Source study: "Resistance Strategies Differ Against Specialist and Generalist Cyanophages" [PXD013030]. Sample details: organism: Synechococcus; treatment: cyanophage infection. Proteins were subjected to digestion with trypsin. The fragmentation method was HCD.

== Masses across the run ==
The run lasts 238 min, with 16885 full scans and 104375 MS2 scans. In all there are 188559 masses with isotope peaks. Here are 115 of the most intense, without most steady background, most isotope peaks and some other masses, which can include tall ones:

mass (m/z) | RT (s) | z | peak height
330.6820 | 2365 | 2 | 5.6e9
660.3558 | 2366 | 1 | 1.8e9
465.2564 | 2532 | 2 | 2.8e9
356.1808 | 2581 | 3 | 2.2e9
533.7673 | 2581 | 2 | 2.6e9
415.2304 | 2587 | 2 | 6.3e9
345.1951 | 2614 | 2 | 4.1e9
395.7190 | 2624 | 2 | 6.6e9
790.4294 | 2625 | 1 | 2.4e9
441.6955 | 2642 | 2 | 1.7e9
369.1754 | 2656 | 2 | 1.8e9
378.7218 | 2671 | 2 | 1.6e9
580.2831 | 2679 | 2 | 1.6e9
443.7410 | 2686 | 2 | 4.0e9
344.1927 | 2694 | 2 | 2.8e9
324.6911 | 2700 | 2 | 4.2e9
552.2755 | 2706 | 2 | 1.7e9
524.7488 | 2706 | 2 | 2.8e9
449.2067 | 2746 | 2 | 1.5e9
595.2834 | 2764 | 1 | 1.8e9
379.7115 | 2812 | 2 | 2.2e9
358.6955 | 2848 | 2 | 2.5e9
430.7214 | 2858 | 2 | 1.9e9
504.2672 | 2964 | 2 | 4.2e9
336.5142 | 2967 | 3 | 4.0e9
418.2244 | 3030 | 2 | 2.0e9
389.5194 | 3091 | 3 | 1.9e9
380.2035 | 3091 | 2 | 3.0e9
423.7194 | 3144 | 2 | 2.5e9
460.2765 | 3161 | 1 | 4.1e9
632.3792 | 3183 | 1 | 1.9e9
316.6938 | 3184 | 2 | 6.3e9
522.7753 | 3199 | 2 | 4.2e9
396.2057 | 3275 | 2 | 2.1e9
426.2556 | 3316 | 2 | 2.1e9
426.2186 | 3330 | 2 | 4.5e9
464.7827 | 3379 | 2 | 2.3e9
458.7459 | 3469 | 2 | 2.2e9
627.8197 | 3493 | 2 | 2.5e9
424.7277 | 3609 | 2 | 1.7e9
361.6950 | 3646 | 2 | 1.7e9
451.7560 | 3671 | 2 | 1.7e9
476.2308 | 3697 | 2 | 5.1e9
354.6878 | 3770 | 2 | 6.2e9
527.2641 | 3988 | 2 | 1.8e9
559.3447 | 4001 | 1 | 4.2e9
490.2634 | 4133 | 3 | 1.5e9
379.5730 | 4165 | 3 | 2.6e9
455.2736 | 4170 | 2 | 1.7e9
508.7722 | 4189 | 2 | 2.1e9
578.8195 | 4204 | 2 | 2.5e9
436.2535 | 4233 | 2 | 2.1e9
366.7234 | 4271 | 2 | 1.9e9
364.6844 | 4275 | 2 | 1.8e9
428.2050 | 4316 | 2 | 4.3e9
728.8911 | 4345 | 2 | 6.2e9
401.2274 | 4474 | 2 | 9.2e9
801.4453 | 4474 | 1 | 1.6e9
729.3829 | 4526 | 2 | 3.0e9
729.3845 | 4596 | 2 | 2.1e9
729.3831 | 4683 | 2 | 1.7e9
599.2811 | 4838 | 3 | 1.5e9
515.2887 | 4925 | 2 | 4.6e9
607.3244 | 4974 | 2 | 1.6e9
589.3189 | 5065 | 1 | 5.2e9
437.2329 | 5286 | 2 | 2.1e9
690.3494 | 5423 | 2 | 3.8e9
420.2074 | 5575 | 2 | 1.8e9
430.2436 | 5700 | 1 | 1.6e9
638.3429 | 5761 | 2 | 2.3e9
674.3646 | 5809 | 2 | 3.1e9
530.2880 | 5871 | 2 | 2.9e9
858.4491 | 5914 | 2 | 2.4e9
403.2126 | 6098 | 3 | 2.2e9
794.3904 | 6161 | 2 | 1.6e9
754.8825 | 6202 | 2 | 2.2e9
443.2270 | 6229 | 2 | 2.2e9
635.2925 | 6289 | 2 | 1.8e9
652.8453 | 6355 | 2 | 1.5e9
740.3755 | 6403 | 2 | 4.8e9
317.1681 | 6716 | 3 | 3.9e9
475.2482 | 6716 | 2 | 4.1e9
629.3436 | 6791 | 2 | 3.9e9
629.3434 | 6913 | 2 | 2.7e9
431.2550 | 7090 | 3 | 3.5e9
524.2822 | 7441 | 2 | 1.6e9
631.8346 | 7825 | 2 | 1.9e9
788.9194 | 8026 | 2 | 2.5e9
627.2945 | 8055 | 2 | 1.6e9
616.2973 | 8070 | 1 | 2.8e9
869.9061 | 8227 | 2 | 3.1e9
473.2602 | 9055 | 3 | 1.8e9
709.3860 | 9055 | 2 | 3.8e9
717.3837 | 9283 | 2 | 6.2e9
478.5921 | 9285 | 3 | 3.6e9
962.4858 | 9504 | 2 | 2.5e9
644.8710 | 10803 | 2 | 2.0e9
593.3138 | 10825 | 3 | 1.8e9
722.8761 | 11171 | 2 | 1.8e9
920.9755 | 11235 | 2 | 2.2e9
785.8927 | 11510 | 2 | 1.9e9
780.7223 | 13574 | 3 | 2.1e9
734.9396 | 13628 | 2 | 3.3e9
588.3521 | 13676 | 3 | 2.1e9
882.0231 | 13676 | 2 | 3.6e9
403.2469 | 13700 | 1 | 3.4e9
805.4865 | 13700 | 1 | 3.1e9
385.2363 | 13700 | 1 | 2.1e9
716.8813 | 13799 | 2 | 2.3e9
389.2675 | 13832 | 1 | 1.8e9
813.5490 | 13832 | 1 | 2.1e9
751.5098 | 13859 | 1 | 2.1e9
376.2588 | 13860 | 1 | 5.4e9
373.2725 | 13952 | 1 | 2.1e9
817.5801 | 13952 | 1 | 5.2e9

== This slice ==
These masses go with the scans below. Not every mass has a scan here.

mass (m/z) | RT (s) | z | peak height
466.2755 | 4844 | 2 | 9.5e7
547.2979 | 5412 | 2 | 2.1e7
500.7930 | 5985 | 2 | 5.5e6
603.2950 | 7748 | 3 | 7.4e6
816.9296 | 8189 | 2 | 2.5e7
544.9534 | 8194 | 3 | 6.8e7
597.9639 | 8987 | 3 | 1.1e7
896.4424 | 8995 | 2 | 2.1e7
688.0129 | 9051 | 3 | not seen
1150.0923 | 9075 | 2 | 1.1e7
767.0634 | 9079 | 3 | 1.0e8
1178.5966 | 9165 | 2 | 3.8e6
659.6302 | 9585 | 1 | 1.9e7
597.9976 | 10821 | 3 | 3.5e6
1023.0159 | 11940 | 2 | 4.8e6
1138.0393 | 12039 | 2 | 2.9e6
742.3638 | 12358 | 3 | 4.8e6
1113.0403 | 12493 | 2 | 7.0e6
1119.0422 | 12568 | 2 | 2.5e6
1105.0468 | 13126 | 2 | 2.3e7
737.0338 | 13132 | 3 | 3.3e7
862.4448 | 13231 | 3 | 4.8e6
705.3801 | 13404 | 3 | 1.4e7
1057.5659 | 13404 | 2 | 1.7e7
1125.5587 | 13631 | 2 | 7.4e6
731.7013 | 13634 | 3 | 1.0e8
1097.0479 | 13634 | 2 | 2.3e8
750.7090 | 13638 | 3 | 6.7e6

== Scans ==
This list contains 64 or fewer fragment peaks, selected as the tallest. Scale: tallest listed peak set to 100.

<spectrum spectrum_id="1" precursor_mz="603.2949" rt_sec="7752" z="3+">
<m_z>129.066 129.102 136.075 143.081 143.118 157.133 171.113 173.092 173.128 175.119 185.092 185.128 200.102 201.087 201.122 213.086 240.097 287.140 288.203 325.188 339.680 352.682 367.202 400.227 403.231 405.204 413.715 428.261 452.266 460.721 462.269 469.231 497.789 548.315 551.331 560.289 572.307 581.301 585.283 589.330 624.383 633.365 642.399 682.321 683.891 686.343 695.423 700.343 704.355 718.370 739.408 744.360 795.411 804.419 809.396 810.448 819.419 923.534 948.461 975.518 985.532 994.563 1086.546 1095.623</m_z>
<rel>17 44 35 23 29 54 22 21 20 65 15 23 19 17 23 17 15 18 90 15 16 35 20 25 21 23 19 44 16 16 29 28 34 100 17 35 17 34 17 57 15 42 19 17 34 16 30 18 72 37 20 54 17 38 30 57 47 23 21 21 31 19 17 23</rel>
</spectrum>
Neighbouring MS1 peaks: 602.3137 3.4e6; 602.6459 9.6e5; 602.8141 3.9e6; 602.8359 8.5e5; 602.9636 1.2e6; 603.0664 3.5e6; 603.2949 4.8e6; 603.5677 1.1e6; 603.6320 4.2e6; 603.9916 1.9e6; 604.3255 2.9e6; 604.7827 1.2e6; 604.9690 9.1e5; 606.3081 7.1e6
Candidate: EQIM[Oxidation]TVAAETESVDIR
P(correct): 90%
Not ruled out: none close
Assignments:
mz,ion
288.203,y2
175.119,y1
589.330,y5
819.419,y7
718.370,y6
948.461,y8
403.231,y3
572.307,y5-NH3
240.097,b2-H2O

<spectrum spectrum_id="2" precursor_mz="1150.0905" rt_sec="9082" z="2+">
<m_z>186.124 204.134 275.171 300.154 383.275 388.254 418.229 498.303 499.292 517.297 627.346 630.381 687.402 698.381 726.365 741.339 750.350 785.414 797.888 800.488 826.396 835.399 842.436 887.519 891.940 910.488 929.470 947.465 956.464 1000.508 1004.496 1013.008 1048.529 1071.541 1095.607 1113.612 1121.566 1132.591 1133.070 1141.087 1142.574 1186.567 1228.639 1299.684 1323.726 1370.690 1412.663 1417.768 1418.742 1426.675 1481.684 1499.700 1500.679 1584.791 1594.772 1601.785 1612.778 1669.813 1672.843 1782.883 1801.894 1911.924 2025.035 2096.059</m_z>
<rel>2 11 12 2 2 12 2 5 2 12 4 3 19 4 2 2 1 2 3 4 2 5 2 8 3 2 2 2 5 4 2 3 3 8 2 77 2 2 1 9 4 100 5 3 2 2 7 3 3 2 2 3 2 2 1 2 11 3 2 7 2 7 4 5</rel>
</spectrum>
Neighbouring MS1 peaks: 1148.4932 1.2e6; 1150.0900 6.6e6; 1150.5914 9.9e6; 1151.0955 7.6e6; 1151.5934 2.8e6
Candidate: LIRDEASGSAADPESIGIELAGK
P(correct): 99%
Not ruled out: none close
Assignments:
mz,ion
1186.567,b12
1113.612,y11
687.402,y7
388.254,y4
275.171,y3
517.297,y5
1612.778,b16
204.134,y2
1141.087,prec-H2O²⁺
1071.541,b11
887.519,y9
1412.663,b14
1782.883,b18
1911.924,b19
835.399,b17²⁺
498.303,b4
956.464,b19²⁺
2096.059,b21
1228.639,y12
1000.508,b10
627.346,b5
698.381,b6
800.488,y8
1499.700,b15
1013.008,b20²⁺
1669.813,b17
891.940,b18²⁺
1048.529,b21²⁺
630.381,y6
1299.684,y13
797.888,b16-H2O²⁺
741.339,b15-H2O²⁺
1584.791,a16
929.470,b9
785.414,b7
842.436,b8
186.124,y2-H2O
383.275,b3
1601.785,y17
1095.607,y11-H2O
1672.843,y18
947.465,b19-H2O²⁺
300.154,GIE internal
1004.496,b20-NH3²⁺
826.396,b17-H2O²⁺
1481.684,b15-H2O
750.350,b15²⁺
1594.772,b16-H2O

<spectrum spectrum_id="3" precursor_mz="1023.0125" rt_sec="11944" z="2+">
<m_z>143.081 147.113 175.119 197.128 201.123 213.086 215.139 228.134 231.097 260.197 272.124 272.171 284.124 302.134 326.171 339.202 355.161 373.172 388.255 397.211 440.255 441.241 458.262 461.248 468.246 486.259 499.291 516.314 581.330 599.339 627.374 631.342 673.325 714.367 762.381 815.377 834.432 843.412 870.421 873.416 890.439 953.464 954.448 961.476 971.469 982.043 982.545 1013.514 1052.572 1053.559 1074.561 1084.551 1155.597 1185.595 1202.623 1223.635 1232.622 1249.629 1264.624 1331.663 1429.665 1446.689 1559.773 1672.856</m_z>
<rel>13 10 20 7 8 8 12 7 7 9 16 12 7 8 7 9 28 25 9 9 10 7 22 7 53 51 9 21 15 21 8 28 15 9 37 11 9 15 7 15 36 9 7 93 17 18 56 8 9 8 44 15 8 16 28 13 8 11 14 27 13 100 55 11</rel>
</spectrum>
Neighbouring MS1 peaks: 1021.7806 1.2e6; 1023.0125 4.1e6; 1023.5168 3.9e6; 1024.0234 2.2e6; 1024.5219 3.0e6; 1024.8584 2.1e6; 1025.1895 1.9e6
Candidate: AAETLIDEQIAQMDQQLK
P(correct): 99%
Not ruled out: none close
Assignments:
mz,ion
1446.689,y12
961.476,y8
1559.773,y13
468.246,b5-H2O
486.259,b5
1074.561,y9
762.381,y6
890.439,y7
1202.623,y10
631.342,y5
355.161,b4-H2O
1331.663,y11
373.172,b4
458.262,a5
516.314,y4
599.339,b6
971.469,b9
272.124,b3
1185.595,y10-NH3
843.412,b8
873.416,y7-NH3
1084.551,b10
581.330,b6-H2O
143.081,b2
1429.665,y12-NH3
215.139,TL internal
1672.856,y14
147.113,y1
714.367,b7
953.464,b9-H2O
388.255,y3
260.197,y2
499.291,y4-NH3
213.086,ET-H2O internal
1155.597,b11
302.134,AET internal
231.097,ET internal
284.124,AET-H2O internal
197.128,TL-H2O internal
954.448,b9-NH3

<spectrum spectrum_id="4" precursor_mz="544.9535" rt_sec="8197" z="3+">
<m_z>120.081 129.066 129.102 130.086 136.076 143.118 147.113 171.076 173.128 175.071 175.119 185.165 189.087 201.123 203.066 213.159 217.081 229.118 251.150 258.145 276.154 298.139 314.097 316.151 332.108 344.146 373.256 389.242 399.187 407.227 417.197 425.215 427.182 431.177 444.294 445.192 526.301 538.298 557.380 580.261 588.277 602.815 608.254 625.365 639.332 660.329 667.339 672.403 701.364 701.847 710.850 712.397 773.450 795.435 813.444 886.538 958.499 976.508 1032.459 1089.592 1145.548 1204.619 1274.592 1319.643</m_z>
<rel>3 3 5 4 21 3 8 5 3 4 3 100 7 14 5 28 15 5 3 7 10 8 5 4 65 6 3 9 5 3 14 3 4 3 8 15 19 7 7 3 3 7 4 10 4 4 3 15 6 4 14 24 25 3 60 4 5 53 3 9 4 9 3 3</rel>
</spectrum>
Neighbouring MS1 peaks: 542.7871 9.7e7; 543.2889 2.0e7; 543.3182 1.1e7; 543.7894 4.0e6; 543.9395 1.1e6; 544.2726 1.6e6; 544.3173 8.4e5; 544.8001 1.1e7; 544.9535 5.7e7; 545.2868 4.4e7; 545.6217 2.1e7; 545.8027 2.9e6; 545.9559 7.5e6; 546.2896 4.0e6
Candidate: LVTDDLYTSVHIEK
P(correct): 99%
Not ruled out: none close
Assignments:
mz,ion
185.165,a2
332.108,TDD internal
813.444,y7
976.508,y8
213.159,b2
712.397,y6
136.076,Y immonium
526.301,y4
445.192,TDDL internal
217.081,TD internal
201.123,VT internal
710.850,y12²⁺
276.154,y2
625.365,y5
1089.592,y9
389.242,y3
1204.619,y10
147.113,y1
298.139,VTD-H2O internal
602.815,y10²⁺
189.087,TS internal
258.145,y2-H2O
344.146,DDL internal
129.102,y1-H2O
171.076,TS-H2O internal
314.097,TDD-H2O internal
229.118,DL internal
958.499,y8-H2O
639.332,b6-H2O
660.329,y11²⁺
130.086,y1-NH3
701.847,y12-H2O²⁺
316.151,VTD internal
1319.643,y11
425.215,TSVH internal
173.128,VT-CO internal
251.150,HI internal
795.435,y7-H2O
431.177,VTDD internal
407.227,y7²⁺

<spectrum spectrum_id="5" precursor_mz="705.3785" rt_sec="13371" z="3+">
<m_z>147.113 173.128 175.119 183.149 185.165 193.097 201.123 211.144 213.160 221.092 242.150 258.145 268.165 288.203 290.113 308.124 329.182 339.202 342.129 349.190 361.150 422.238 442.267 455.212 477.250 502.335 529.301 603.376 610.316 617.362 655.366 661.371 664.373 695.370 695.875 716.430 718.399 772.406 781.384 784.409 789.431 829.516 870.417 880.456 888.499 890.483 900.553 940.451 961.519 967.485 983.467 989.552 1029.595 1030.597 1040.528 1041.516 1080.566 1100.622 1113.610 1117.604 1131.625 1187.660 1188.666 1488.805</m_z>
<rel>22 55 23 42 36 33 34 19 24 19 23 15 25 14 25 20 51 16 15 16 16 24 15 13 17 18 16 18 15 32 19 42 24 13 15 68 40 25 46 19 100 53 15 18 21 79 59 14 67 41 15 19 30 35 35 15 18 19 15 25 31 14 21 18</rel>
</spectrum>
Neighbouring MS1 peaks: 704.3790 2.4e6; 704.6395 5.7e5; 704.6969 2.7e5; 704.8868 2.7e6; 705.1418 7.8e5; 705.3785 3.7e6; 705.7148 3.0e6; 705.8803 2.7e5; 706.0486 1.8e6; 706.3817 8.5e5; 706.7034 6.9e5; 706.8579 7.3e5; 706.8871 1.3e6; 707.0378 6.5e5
Candidate: SLQLSPDELGLATADLETLK
P(correct): 99%
Not ruled out: none close
Assignments:
mz,ion
789.431,y7
890.483,y8
961.519,y9
173.128,a2
329.182,b3
718.399,y6
1040.528,b10
201.123,b2
1131.625,y11
772.406,y7-NH3
242.150,GLA internal
147.113,y1
784.409,y15-H2O²⁺
603.376,y5
529.301,b5
870.417,b8
442.267,b4
342.129,PDE internal
1113.610,y11-H2O
455.212,PDEL internal
Likely interfering peptide: GYSAEAIVDTILR (2+, m/z 704.38): y1 175.119, b2 221.092, y2 288.203, b3 308.124, y4 502.335, y5 617.362, y6 716.430, y7 829.516, y8 900.553, y9 1029.595, y11 1187.660

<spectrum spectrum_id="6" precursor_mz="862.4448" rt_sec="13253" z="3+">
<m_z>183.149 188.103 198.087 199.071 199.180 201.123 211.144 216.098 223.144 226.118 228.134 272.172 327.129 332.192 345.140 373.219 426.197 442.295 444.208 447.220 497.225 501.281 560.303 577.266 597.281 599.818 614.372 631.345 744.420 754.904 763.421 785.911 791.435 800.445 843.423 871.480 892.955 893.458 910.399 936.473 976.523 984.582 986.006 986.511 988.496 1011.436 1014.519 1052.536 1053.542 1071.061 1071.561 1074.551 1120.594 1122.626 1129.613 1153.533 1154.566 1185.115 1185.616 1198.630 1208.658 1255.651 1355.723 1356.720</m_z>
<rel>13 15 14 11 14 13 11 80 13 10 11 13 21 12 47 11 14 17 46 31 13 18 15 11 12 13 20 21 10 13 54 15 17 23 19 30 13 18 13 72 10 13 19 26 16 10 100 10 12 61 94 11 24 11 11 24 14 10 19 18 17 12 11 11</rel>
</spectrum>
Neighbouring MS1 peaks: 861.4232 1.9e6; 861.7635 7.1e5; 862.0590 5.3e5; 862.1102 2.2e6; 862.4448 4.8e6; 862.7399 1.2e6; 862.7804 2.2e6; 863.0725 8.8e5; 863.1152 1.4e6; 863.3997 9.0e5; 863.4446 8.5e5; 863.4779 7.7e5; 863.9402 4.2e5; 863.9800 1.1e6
Candidate: not identified

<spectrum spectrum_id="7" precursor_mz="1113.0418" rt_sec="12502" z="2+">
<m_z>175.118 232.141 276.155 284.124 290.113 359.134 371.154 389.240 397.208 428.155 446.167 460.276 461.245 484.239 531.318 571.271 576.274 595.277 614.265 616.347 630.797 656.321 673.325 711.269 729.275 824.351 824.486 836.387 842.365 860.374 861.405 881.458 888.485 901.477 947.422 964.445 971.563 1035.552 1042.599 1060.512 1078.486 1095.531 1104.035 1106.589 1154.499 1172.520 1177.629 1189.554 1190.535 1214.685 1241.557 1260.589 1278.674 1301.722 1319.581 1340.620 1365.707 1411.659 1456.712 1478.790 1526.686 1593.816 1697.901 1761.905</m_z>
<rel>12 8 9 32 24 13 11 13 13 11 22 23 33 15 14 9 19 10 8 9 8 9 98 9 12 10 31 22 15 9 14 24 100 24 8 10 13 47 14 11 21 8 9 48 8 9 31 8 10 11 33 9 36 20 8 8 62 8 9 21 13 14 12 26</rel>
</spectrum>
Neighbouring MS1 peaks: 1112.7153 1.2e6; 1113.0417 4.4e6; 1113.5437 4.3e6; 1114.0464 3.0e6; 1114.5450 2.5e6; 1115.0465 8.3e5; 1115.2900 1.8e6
Candidate: SW[Oxidation]SSPADLSTAAFPM[Oxidation]LAALEK
P(correct): 70%
Not ruled out: none close
Assignments:
mz,ion
888.485,y8
1365.707,y13
1106.589,y10
1035.552,y9
1278.674,y12
284.124,PAD internal
1177.629,y11
824.486,y8-CH4SO
1761.905,y17
881.458,y17²⁺
290.113,b2
460.276,y4
446.167,b4-H2O
1478.790,y14
842.365,b8-H2O
484.239,PADLS internal
531.318,y5
1593.816,y15
389.240,y3
397.208,PADL internal
359.134,b3-H2O
1697.901,y17-CH4SO
1060.512,y20-H2O²⁺
371.154,SPAD internal
1190.535,b12
860.374,b8
1172.520,b12-H2O
1104.035,prec-H2O²⁺
276.155,y2
1319.581,b13-H2O

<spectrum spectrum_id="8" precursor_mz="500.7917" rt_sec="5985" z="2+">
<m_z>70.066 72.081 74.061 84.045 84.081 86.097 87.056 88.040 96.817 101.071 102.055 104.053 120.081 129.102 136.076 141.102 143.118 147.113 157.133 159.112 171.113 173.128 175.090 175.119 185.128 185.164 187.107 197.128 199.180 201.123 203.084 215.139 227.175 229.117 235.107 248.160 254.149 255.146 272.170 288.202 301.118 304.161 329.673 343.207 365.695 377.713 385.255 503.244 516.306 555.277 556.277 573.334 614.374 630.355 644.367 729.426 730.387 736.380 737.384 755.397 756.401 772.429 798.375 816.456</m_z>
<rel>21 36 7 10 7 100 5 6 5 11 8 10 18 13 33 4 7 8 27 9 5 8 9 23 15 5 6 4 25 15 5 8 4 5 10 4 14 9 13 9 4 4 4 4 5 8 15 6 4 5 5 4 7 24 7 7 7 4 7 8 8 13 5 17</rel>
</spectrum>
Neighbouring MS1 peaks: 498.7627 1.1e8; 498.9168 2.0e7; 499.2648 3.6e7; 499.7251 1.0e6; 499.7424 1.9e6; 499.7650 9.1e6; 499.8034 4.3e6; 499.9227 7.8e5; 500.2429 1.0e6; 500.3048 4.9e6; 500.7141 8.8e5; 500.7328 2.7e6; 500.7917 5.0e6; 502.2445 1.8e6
Candidate: ALSVGTLSPR
P(correct): 99%
Not ruled out: none close
Assignments:
mz,ion
86.097,L/I immonium
72.081,V immonium
157.133,a2
630.355,y6
175.119,y1
70.066,P immonium
816.456,y8
185.128,b2
201.123,LS internal
254.149,b3-H2O
272.170,y2
255.146,y2-NH3
159.112,SV-CO internal
173.128,LS-CO internal
215.139,TL internal
74.061,T immonium
187.107,SV internal
573.334,y5
197.128,TL-H2O internal

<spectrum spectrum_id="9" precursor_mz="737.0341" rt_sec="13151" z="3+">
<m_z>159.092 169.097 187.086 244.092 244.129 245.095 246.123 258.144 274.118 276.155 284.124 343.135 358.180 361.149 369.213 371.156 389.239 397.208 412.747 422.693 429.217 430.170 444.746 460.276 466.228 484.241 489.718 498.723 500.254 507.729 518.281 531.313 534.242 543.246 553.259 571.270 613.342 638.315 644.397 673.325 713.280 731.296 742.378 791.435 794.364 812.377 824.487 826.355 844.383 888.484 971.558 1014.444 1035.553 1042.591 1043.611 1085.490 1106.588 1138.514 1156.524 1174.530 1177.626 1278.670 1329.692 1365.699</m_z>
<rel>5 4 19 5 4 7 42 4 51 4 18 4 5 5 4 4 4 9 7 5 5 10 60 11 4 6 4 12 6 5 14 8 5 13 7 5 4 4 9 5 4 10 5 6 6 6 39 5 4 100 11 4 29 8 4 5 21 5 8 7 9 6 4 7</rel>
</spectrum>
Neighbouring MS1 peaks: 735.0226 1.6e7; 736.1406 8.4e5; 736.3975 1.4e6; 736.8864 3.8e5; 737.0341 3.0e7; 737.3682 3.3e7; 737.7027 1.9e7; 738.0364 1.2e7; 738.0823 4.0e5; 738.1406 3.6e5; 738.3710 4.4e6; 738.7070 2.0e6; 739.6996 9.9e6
Candidate: SWSSPADLSTAAFPM[Oxidation]LAALEK
P(correct): 99%
Not ruled out: none close
Assignments:
mz,ion
888.484,y8
444.746,y8²⁺
274.118,b2
246.123,a2
824.487,y8-CH4SO
1035.553,y9
1106.588,y10
284.124,PAD internal
518.281,y9²⁺
971.558,y9-CH4SO
460.276,y4
430.170,b4-H2O
731.296,b7
1177.626,y11
397.208,PADL internal
644.397,y6
1042.591,y10-CH4SO
1156.524,b12-H2O
531.313,y5
245.095,PM[Oxidation] internal
412.747,y8-CH4SO²⁺
1365.699,y13
1174.530,b12
500.254,PM[Oxidation]LAA internal
1278.670,y12
791.435,y7
484.241,PADLS internal
358.180,PM[Oxidation]L internal
429.217,PM[Oxidation]LA internal
159.092,W immonium
1085.490,b11-H2O
361.149,b3
343.135,b3-H2O
844.383,b8
244.129,TAA internal
371.156,SPAD internal
389.239,y3
276.155,y2
258.144,y2-H2O
169.097,PA internal
1014.444,b10-H2O

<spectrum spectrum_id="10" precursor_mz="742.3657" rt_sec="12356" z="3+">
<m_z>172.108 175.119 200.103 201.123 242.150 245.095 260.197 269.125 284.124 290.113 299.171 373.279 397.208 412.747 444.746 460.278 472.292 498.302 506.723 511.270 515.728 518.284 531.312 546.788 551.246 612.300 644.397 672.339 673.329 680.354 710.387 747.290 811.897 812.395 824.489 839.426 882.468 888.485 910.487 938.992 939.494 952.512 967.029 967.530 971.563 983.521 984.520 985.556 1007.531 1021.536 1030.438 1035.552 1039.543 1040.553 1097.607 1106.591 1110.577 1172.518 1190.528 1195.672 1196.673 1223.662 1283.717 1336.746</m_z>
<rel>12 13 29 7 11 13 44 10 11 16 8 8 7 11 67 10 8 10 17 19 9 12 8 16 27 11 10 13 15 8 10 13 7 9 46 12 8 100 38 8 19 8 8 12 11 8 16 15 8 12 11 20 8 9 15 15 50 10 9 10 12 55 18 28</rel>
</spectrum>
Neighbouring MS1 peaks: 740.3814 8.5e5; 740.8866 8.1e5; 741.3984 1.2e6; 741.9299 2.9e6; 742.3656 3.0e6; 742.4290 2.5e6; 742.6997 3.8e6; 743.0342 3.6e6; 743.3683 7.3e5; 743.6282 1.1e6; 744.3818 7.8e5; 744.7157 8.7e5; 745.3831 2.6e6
Candidate: SW[Oxidation]SSPADLSTAAFPM[Oxidation]LAALEK
P(correct): 35%
Not ruled out: none close
Assignments:
mz,ion
888.485,y8
444.746,y8²⁺
824.489,y8-CH4SO
1035.552,y9
290.113,b2
1106.591,y10
747.290,b7
518.284,y9²⁺
284.124,PAD internal
412.747,y8-CH4SO²⁺
1030.438,b10-H2O
1172.518,b12-H2O
460.278,y4
644.397,y6
1190.528,b12
531.312,y5
397.208,PADL internal

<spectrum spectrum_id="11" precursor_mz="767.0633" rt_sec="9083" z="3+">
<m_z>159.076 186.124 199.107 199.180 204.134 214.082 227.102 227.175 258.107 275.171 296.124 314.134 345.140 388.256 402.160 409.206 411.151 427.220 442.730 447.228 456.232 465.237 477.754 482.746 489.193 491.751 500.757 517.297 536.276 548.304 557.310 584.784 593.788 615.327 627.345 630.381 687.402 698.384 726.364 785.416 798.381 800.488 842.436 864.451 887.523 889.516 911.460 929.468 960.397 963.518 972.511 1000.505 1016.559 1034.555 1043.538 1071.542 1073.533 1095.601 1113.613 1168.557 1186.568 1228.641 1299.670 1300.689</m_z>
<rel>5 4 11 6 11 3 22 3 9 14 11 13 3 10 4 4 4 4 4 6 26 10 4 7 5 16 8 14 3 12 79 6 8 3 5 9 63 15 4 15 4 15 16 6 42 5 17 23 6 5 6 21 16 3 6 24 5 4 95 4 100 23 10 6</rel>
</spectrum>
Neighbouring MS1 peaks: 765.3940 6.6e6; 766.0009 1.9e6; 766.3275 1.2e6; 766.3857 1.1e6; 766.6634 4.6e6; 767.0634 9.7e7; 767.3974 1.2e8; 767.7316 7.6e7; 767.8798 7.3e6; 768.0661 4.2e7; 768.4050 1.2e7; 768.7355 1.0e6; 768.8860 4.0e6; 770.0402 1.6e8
Same neutral mass as scan 2, in a different charge state and at about the same time. The peaks in common include scan 2's y5, y6, y7, y8, y9, y11, y12 and y13.
Candidate: LIRDEASGSAADPESIGIELAGK
P(correct): 99%
Not ruled out: none close
Assignments:
mz,ion
1186.568,b12
1113.613,y11
557.310,y11²⁺
687.402,y7
887.523,y9
456.232,b9-H2O²⁺
1071.542,b11
929.468,b9
1228.641,y12
227.102,PE internal
1000.505,b10
911.460,b9-H2O
1016.559,y10
842.436,b8
491.751,b10-H2O²⁺
698.384,b6
785.416,b7
800.488,y8
517.297,y5
275.171,y3
314.134,PES internal
548.304,y11-H2O²⁺
204.134,y2
296.124,PES-H2O internal
199.107,PE-CO internal
388.256,y4
1299.670,y13
465.237,b9²⁺
630.381,y6
258.107,AAD internal
593.788,b12²⁺
500.757,b10²⁺
584.784,b12-H2O²⁺
199.180,a2
972.511,a10
627.345,b5
159.076,AS internal
1095.601,y11-H2O
186.124,y2-H2O
1168.557,b12-H2O
798.381,b16-NH3²⁺
427.220,PESI internal
536.276,b11²⁺
227.175,b2
345.140,EASG internal

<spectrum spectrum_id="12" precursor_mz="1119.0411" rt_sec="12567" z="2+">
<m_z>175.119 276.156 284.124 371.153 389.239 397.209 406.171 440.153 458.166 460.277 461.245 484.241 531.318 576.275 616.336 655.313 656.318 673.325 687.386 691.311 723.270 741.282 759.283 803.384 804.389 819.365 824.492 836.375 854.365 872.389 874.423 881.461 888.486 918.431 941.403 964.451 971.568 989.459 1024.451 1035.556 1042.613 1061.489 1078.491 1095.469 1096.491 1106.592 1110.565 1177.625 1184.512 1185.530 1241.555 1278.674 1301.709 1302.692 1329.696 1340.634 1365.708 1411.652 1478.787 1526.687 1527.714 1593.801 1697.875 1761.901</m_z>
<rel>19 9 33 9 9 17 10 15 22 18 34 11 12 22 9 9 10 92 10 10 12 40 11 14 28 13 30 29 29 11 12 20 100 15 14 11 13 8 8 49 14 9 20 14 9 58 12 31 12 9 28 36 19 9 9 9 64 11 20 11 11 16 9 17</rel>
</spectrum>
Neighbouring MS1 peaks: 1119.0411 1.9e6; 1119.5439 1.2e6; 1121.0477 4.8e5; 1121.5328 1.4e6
Candidate: SWS[Formyl]SPADLSTAAFPM[Oxidation]LAALEK
P(correct): 30%
Not ruled out: SWSS[Formyl]PADLSTAAFPM[Oxidation]LAALEK (prob. 30%); S[Formyl]WSSPADLSTAAFPM[Oxidation]LAALEK (prob. 30%)
The peaks do not settle the modification site.
Assignments (best match):
mz,ion
888.486,y8
1365.708,y13
1106.592,y10
1035.556,y9
741.282,b7-H2O
1278.674,y12
284.124,PAD internal
1177.625,y11
824.492,y8-CH4SO
854.365,b8-H2O
458.166,b4-H2O
881.461,y17²⁺
1478.787,y14
1301.709,y13-CH4SO
460.277,y4
1761.901,y17
397.209,PADL internal
1593.801,y15
941.403,b9-H2O
1184.512,b12-H2O
531.318,y5
484.241,PADLS internal
759.283,b7
872.389,b8
389.239,y3
276.156,y2

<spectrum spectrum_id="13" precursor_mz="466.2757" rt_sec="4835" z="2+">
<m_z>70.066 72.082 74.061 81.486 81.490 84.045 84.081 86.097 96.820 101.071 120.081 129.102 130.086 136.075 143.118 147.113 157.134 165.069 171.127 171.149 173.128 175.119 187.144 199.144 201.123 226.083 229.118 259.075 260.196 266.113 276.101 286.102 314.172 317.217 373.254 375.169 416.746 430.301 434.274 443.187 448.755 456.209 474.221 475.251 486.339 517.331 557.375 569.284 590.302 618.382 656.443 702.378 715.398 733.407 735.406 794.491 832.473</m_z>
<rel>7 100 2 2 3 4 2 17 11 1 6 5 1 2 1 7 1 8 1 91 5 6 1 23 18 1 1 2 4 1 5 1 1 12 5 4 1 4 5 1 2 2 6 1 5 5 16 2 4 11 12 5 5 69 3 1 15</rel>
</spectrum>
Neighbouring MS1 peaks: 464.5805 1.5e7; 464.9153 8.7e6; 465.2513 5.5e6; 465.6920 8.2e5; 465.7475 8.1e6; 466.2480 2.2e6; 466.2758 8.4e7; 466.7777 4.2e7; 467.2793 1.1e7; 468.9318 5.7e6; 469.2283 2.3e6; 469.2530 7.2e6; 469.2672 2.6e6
Candidate: VVDTSIGIK
P(correct): 99%
Not ruled out: none close
Assignments:
mz,ion
72.082,V immonium
171.149,a2
733.407,y7
199.144,b2
201.123,SI internal
86.097,L/I immonium
832.473,y8
317.217,y3
618.382,y6
147.113,y1
173.128,SI-CO internal
517.331,y5
129.102,y1-H2O
715.398,y7-H2O
260.196,y2
430.301,y4
84.081,K-NH3 immonium
74.061,T immonium
314.172,b3
416.746,y8²⁺
130.086,y1-NH3

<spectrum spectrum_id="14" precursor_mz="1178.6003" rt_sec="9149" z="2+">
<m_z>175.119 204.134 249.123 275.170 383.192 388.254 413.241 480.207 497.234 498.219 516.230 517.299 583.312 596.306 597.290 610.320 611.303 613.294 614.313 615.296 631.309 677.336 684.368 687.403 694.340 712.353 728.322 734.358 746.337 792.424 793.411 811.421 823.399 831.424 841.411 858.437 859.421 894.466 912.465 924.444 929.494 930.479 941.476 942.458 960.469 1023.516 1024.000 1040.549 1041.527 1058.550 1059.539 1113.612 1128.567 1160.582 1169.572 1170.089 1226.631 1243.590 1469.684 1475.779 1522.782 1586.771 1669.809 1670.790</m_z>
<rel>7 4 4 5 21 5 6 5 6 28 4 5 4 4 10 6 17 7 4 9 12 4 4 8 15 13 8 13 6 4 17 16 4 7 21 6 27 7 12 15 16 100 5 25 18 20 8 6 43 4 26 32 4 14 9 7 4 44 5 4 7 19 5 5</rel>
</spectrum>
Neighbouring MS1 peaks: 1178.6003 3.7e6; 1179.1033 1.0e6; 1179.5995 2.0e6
Candidate: [Carbamidomethyl]-LIRDEASGSAADPESIGIELAGK
P(correct): 15%
Not ruled out: LIRDE[Carbamidomethyl]ASGSAADPESIGIELAGK (prob. 10%); LIRD[Carbamidomethyl]EASGSAADPESIGIELAGK (prob. 10%)
The peaks do not settle the modification site.
Assignments (best match):
mz,ion
1243.590,b12
1041.527,b20²⁺
1113.612,y11
687.403,y7
613.294,b12-H2O²⁺
1170.089,prec-NH3²⁺
413.241,IGIE internal
1469.684,b14
1669.809,b16
388.254,y4
275.170,y3
517.299,y5
1128.567,b11
204.134,y2
684.368,b5

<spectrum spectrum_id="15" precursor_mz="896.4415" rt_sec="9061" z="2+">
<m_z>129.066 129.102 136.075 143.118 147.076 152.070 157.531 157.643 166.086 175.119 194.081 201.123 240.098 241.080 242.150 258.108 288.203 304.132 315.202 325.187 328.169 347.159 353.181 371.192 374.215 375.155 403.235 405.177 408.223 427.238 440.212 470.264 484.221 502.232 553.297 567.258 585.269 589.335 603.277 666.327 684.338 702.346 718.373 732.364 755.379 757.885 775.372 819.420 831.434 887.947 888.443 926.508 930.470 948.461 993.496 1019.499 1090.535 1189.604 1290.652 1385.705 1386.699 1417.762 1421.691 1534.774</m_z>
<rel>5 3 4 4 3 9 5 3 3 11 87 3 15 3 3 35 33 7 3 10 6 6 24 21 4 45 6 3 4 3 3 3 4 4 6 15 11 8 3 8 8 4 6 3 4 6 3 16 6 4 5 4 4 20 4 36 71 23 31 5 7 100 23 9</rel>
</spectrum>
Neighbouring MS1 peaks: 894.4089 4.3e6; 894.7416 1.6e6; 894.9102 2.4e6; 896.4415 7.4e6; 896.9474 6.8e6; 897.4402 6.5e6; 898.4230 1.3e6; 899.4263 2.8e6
Against scan 1, this peptide measures about 15.99 Da lighter. Recurring here: scan 1's y1, y2, y5, y6, y7 and y8.
Candidate: EQIMTVAAETESVDIR
P(correct): 99%
Not ruled out: none close
Assignments:
mz,ion
1090.535,y10
1019.499,y9
258.108,b2
288.203,y2
1290.652,y12
353.181,b3-H2O
1189.604,y11
1421.691,y13
371.192,b3
948.461,y8
819.420,y7
240.098,b2-H2O
585.269,b5-H2O
175.119,y1
1534.774,y14
589.335,y5
684.338,b6-H2O
718.373,y6
755.379,b7-H2O
484.221,b4-H2O
502.232,b4
702.346,b6
603.277,b5
241.080,b2-NH3
242.150,QI internal
201.123,TV internal

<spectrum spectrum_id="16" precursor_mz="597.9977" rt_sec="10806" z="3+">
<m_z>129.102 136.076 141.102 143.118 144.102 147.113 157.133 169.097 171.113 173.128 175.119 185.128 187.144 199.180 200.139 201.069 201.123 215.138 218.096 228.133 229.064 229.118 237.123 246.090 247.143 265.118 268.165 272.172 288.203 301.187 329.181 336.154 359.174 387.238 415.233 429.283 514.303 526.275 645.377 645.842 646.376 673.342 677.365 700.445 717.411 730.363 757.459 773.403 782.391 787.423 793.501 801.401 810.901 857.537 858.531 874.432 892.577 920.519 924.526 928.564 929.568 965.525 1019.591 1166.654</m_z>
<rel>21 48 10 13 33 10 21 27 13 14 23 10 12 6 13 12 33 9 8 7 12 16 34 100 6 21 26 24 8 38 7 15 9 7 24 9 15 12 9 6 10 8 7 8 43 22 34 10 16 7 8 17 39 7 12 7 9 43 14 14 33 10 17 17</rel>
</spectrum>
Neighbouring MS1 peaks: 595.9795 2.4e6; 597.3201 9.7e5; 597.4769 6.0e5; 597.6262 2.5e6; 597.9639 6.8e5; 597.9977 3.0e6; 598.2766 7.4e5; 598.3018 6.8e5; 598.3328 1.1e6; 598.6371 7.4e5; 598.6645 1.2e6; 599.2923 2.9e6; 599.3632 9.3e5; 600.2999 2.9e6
Candidate: MNIPAVFVYGGTIKPGK
P(correct): 99%
Not ruled out: none close
Assignments:
mz,ion
246.090,b2
136.076,Y immonium
920.519,y9
717.411,y14²⁺
301.187,y3
757.459,y8
268.165,PAV internal
415.233,PAVF internal
129.102,y1-H2O
1166.654,y11
1019.591,y10
514.303,PAVFV internal
229.064,b2-NH3
773.403,b7
147.113,y1
429.283,y4
359.174,b3
700.445,y7
218.096,a2
677.365,PAVFVY internal
329.181,GGTI internal

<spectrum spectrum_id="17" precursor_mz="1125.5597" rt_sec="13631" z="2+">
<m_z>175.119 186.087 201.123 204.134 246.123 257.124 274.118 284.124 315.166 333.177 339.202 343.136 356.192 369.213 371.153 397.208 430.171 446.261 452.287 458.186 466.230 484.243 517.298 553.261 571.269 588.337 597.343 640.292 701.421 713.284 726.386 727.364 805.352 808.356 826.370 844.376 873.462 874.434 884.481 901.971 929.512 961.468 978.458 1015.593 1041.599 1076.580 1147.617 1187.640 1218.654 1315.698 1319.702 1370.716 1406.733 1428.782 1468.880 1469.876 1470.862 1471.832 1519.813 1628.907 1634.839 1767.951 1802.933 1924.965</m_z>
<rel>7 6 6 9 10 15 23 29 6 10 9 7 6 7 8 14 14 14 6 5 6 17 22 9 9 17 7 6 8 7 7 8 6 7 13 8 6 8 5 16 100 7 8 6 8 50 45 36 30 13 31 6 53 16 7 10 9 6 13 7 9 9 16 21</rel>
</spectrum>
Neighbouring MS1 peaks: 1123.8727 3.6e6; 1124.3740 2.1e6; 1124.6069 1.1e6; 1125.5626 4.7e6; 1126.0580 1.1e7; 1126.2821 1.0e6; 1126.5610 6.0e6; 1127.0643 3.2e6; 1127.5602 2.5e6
Relative to scan 9, this peptide measures about 41.02 Da heavier. Shared peaks include that scan's b2 and b8. Moved by the same mass: that scan's y8 to 929.512, y9 to 1076.580, y10 to 1147.617, y11 to 1218.654, y12 to 1319.702.
Candidate: SWSSPADLSTAAFPMLAALEK[Carbamidomethyl]
P(correct): 50%
Not ruled out: SWSSPADLSTAAFPMLAALE[Carbamidomethyl]K (prob. 20%)
The peaks do not settle the modification site.
Assignments (best match):
mz,ion
929.512,y8
1406.733,y13
1076.580,y9
1147.617,y10
1319.702,y12
1218.654,y11
284.124,PAD internal
274.118,b2
517.298,y4
588.337,y5
484.243,PADLS internal
901.971,y17²⁺
1802.933,y17
446.261,y3
430.171,b4-H2O
397.208,PADL internal
826.370,b8-H2O
1519.813,y14
246.123,a2
333.177,y2
1634.839,y15
204.134,y1
844.376,b8
701.421,y6
371.153,SPAD internal
343.136,b3-H2O
597.343,PMLAAL internal
713.284,b7-H2O
201.123,LS internal
315.166,y2-H2O

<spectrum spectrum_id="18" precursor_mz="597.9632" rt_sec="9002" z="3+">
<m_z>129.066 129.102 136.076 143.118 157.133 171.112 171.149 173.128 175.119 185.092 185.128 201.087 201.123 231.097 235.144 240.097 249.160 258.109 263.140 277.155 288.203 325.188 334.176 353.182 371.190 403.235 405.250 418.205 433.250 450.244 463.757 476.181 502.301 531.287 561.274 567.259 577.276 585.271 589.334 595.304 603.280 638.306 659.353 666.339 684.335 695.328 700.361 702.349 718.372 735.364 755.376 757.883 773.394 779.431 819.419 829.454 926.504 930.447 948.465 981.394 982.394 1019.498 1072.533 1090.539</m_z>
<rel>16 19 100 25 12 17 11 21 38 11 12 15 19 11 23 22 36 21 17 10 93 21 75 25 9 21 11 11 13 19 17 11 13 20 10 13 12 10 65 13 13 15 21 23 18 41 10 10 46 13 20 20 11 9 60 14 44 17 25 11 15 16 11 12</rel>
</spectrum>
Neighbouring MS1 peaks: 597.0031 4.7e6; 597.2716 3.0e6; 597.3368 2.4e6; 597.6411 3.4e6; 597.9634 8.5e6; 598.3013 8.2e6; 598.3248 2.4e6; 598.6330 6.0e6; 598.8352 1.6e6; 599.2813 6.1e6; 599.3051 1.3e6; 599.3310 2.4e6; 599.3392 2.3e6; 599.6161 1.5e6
Same neutral mass as scan 15, in a different charge state. Recurring here: scan 15's y1, y2, y5, y6, y7, y8, y9 and y10.
Candidate: EQIMTVAAETESVDIR
P(correct): 99%
Not ruled out: none close
Assignments:
mz,ion
288.203,y2
589.334,y5
819.419,y7
718.372,y6
175.119,y1
948.465,y8
143.118,VA-CO internal
353.182,b3-H2O
240.097,b2-H2O
403.235,y3
258.109,b2
173.128,TV-CO internal
755.376,b7-H2O
201.123,TV internal
684.335,b6-H2O
930.447,y8-H2O
171.112,VA internal
1019.498,y9
201.087,AE internal
502.301,y4
595.304,y11²⁺
603.280,b5
1090.539,y10
231.097,ET internal
1072.533,y10-H2O
773.394,b7
702.349,b6
585.271,b5-H2O
700.361,y6-H2O
371.190,b3

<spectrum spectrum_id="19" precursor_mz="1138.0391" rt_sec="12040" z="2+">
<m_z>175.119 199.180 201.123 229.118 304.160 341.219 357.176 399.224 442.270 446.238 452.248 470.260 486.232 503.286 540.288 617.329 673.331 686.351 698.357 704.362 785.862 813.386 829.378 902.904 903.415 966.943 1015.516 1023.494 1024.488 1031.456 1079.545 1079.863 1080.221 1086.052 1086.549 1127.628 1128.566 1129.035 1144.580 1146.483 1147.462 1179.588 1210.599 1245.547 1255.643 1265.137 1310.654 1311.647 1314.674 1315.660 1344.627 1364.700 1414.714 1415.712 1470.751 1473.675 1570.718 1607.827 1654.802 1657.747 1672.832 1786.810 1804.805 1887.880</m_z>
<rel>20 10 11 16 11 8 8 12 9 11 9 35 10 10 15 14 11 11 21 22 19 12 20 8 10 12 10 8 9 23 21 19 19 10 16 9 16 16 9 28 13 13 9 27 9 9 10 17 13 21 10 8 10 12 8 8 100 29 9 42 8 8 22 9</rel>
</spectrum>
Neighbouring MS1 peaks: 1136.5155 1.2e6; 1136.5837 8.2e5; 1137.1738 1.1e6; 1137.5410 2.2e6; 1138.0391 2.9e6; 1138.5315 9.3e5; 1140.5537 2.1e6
Candidate: DLLGAFSPEVVDSMDSAHVER with an M+1 precursor
P(correct): 99%
Not ruled out: none close
Assignments:
mz,ion
1570.718,y14
1657.747,y15
470.260,b5
1146.483,y10
1245.547,y11
1031.456,y9
704.362,b7
1804.805,y16
698.357,y6
175.119,y1
829.378,y15²⁺
785.862,y14²⁺
1129.035,prec-NH3²⁺
229.118,b2
540.288,y4
617.329,b6
813.386,y7
966.943,y18²⁺
399.224,b4
201.123,a2
686.351,b7-H2O
304.160,y2
1344.627,y12
452.248,b5-H2O
1786.810,y16-H2O
1023.494,y19²⁺
1473.675,y13
902.904,y16²⁺

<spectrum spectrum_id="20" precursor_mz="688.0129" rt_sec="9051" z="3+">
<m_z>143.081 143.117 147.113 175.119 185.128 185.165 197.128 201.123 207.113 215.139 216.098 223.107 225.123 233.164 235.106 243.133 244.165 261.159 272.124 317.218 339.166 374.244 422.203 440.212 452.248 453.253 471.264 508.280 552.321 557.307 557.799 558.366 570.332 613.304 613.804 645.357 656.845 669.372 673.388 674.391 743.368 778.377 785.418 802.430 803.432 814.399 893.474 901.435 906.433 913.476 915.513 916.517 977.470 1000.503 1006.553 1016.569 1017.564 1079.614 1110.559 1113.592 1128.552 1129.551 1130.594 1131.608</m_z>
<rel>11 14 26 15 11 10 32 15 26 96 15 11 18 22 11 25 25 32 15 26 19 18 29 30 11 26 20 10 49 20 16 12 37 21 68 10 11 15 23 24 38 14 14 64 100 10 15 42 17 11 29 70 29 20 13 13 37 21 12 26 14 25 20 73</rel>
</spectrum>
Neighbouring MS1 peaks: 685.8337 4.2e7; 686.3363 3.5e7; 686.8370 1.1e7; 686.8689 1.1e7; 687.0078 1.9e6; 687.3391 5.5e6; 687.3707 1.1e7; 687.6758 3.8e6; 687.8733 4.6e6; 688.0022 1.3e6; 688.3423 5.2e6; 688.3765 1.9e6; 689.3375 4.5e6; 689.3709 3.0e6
Candidate: AAETLIDEQIAQM[Oxidation]DQQLK with an M+1 precursor
P(correct): 70%
Not ruled out: none close
Assignments:
mz,ion
977.470,y8
147.113,y1
906.433,y7
272.124,b3
778.377,y6
913.476,y8-CH4SO
143.081,b2

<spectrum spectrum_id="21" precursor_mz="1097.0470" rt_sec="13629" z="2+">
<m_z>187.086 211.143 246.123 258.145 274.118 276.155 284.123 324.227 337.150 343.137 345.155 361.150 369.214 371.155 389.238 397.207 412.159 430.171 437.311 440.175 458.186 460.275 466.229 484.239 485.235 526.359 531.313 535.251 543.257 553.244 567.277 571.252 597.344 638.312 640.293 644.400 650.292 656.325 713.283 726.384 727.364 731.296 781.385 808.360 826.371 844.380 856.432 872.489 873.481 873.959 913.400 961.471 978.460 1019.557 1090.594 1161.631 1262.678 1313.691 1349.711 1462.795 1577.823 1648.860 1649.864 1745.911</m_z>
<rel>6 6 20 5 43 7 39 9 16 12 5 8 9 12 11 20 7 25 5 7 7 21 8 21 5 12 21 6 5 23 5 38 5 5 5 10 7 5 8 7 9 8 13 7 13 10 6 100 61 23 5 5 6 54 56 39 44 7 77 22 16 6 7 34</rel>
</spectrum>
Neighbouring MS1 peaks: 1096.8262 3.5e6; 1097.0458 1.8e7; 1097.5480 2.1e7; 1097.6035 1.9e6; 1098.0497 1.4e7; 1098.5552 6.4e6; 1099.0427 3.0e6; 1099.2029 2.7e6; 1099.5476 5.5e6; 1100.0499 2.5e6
Compared with scan 9, the neutral mass is about 16.00 Da lighter. The peaks in common include that scan's b3, b7, b8, y2, y3, y4, y5 and y6. Moved by the same mass: that scan's y8 to 872.489, y9 to 1019.557, y10 to 1090.594, y11 to 1161.631, y12 to 1262.678.
Candidate: SWSSPADLSTAAFPMLAALEK
P(correct): 99%
Not ruled out: none close
Assignments:
mz,ion
872.489,y8
1349.711,y13
1090.594,y10
1019.557,y9
1262.678,y12
274.118,b2
284.123,PAD internal
1161.631,y11
1745.911,y17
430.171,b4-H2O
1462.795,y14
531.313,y5
460.275,y4
484.239,PADLS internal
246.123,a2
397.207,PADL internal
1577.823,y15
826.371,b8-H2O
343.137,b3-H2O
371.155,SPAD internal
389.238,y3
644.400,y6
844.380,b8
731.296,b7
361.150,b3
713.283,b7-H2O
276.155,y2
1649.864,y16 13C
1648.860,y16
913.400,b9-H2O
597.344,PMLAAL internal
258.145,y2-H2O

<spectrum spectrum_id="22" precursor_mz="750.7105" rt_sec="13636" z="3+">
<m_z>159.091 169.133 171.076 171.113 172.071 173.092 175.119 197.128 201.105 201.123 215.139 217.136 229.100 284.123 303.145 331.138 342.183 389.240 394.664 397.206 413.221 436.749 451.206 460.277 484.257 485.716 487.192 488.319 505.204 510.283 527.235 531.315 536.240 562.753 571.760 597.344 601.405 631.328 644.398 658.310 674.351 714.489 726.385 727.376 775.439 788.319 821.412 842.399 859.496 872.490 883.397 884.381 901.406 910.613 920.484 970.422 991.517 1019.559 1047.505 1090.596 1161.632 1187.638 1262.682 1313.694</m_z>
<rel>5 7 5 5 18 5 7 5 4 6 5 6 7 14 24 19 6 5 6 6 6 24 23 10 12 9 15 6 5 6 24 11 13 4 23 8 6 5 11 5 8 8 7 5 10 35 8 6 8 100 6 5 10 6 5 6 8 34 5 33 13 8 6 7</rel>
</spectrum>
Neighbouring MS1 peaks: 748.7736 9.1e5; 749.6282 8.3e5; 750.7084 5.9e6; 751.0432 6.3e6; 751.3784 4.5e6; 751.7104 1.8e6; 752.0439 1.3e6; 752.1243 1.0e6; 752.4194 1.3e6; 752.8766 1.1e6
Compared with scan 21, this peptide measures about 57.03 Da heavier. Shared peaks include scan 21's y4, y5, y6, y8, y9, y10, y11 and y12. Moved by the same mass: scan 21's b7 to 788.319, b8 to 901.406.
Candidate: [Carbamidomethyl]-SWSSPADLSTAAFPMLAALEK
P(correct): 60%
Not ruled out: none close
Assignments:
mz,ion
872.490,y8
788.319,b7
1019.559,y9
1090.596,y10
303.145,a2
436.749,y8²⁺
331.138,b2
487.192,b4-H2O
284.123,PAD internal
1161.632,y11
484.257,PMLAA internal
644.398,y6
531.315,y5
775.439,y7
901.406,b8
460.277,y4
597.344,PMLAAL internal
229.100,PM internal
1262.682,y12
510.283,y9²⁺
342.183,PML internal
413.221,PMLA internal
970.422,b9-H2O
201.123,LS internal
883.397,b8-H2O
397.206,PADL internal
389.240,y3
505.204,b4
159.091,W immonium
173.092,TA internal
201.105,PM-CO internal

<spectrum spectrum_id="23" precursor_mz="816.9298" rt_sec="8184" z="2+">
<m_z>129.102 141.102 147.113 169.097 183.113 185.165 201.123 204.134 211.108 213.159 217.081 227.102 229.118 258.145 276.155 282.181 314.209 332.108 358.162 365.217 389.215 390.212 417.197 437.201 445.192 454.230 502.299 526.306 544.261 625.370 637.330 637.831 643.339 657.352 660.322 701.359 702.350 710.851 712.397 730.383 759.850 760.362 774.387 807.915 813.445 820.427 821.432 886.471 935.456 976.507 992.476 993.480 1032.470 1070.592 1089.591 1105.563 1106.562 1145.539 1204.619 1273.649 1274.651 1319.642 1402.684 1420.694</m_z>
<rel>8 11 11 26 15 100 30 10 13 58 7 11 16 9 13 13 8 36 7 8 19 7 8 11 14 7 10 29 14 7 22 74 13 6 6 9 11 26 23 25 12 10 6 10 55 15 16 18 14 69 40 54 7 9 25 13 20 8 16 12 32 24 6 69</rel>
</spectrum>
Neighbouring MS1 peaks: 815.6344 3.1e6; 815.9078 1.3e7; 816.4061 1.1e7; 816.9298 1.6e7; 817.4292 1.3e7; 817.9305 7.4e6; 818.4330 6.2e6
The same neutral mass as scan 4, at another charge and at about the same time. Recurring here: that scan's y6, y7, y8, y9, y10, y11, y11²⁺ and y12²⁺.
Candidate: LVTDDLYTSVHIEK
P(correct): 99%
Not ruled out: none close
Assignments:
mz,ion
185.165,a2
976.507,y8
1420.694,y12
213.159,b2
813.445,y7
332.108,TDD internal
201.123,VT internal
710.851,y12²⁺
1089.591,y9
1319.642,y11
712.397,y6
1204.619,y10
229.118,DL internal
183.113,VT-H2O internal
445.192,TDDL internal
544.261,b5
276.155,y2
147.113,y1
807.915,prec-H2O²⁺
258.145,y2-H2O
314.209,b3
129.102,y1-H2O
625.370,y5
217.081,TD internal
1402.684,y12-H2O
660.322,y11²⁺

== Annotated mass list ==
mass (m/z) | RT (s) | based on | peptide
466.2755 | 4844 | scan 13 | VVDTSIGIK
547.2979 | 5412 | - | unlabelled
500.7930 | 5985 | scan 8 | ALSVGTLSPR
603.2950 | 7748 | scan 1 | EQIM[Oxidation]TVAAETESVDIR
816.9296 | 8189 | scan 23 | LVTDDLYTSVHIEK
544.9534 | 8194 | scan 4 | LVTDDLYTSVHIEK
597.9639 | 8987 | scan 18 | EQIMTVAAETESVDIR
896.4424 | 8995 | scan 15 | EQIMTVAAETESVDIR
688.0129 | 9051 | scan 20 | AAETLIDEQIAQM[Oxidation]DQQLK with an M+1 precursor (uncertain)
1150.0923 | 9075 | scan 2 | LIRDEASGSAADPESIGIELAGK
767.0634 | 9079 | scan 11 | LIRDEASGSAADPESIGIELAGK
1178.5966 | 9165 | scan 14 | [Carbamidomethyl]-LIRDEASGSAADPESIGIELAGK (only a guess)
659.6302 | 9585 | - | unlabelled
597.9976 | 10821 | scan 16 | MNIPAVFVYGGTIKPGK
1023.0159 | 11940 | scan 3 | AAETLIDEQIAQMDQQLK
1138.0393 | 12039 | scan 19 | DLLGAFSPEVVDSMDSAHVER with an M+1 precursor
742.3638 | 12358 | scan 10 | SW[Oxidation]SSPADLSTAAFPM[Oxidation]LAALEK (only a guess)
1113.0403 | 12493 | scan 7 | SW[Oxidation]SSPADLSTAAFPM[Oxidation]LAALEK (uncertain)
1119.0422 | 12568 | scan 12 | SWS[Formyl]SPADLSTAAFPM[Oxidation]LAALEK (site uncertain)
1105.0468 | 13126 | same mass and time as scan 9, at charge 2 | SWSSPADLSTAAFPM[Oxidation]LAALEK
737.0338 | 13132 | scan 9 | SWSSPADLSTAAFPM[Oxidation]LAALEK
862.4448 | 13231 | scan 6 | unlabelled
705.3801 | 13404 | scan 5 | SLQLSPDELGLATADLETLK
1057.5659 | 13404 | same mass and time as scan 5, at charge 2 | SLQLSPDELGLATADLETLK
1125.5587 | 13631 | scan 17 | SWSSPADLSTAAFPMLAALEK[Carbamidomethyl] (uncertain)
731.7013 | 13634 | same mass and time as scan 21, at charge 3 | SWSSPADLSTAAFPMLAALEK
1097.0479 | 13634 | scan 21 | SWSSPADLSTAAFPMLAALEK
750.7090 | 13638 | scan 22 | [Carbamidomethyl]-SWSSPADLSTAAFPMLAALEK (uncertain)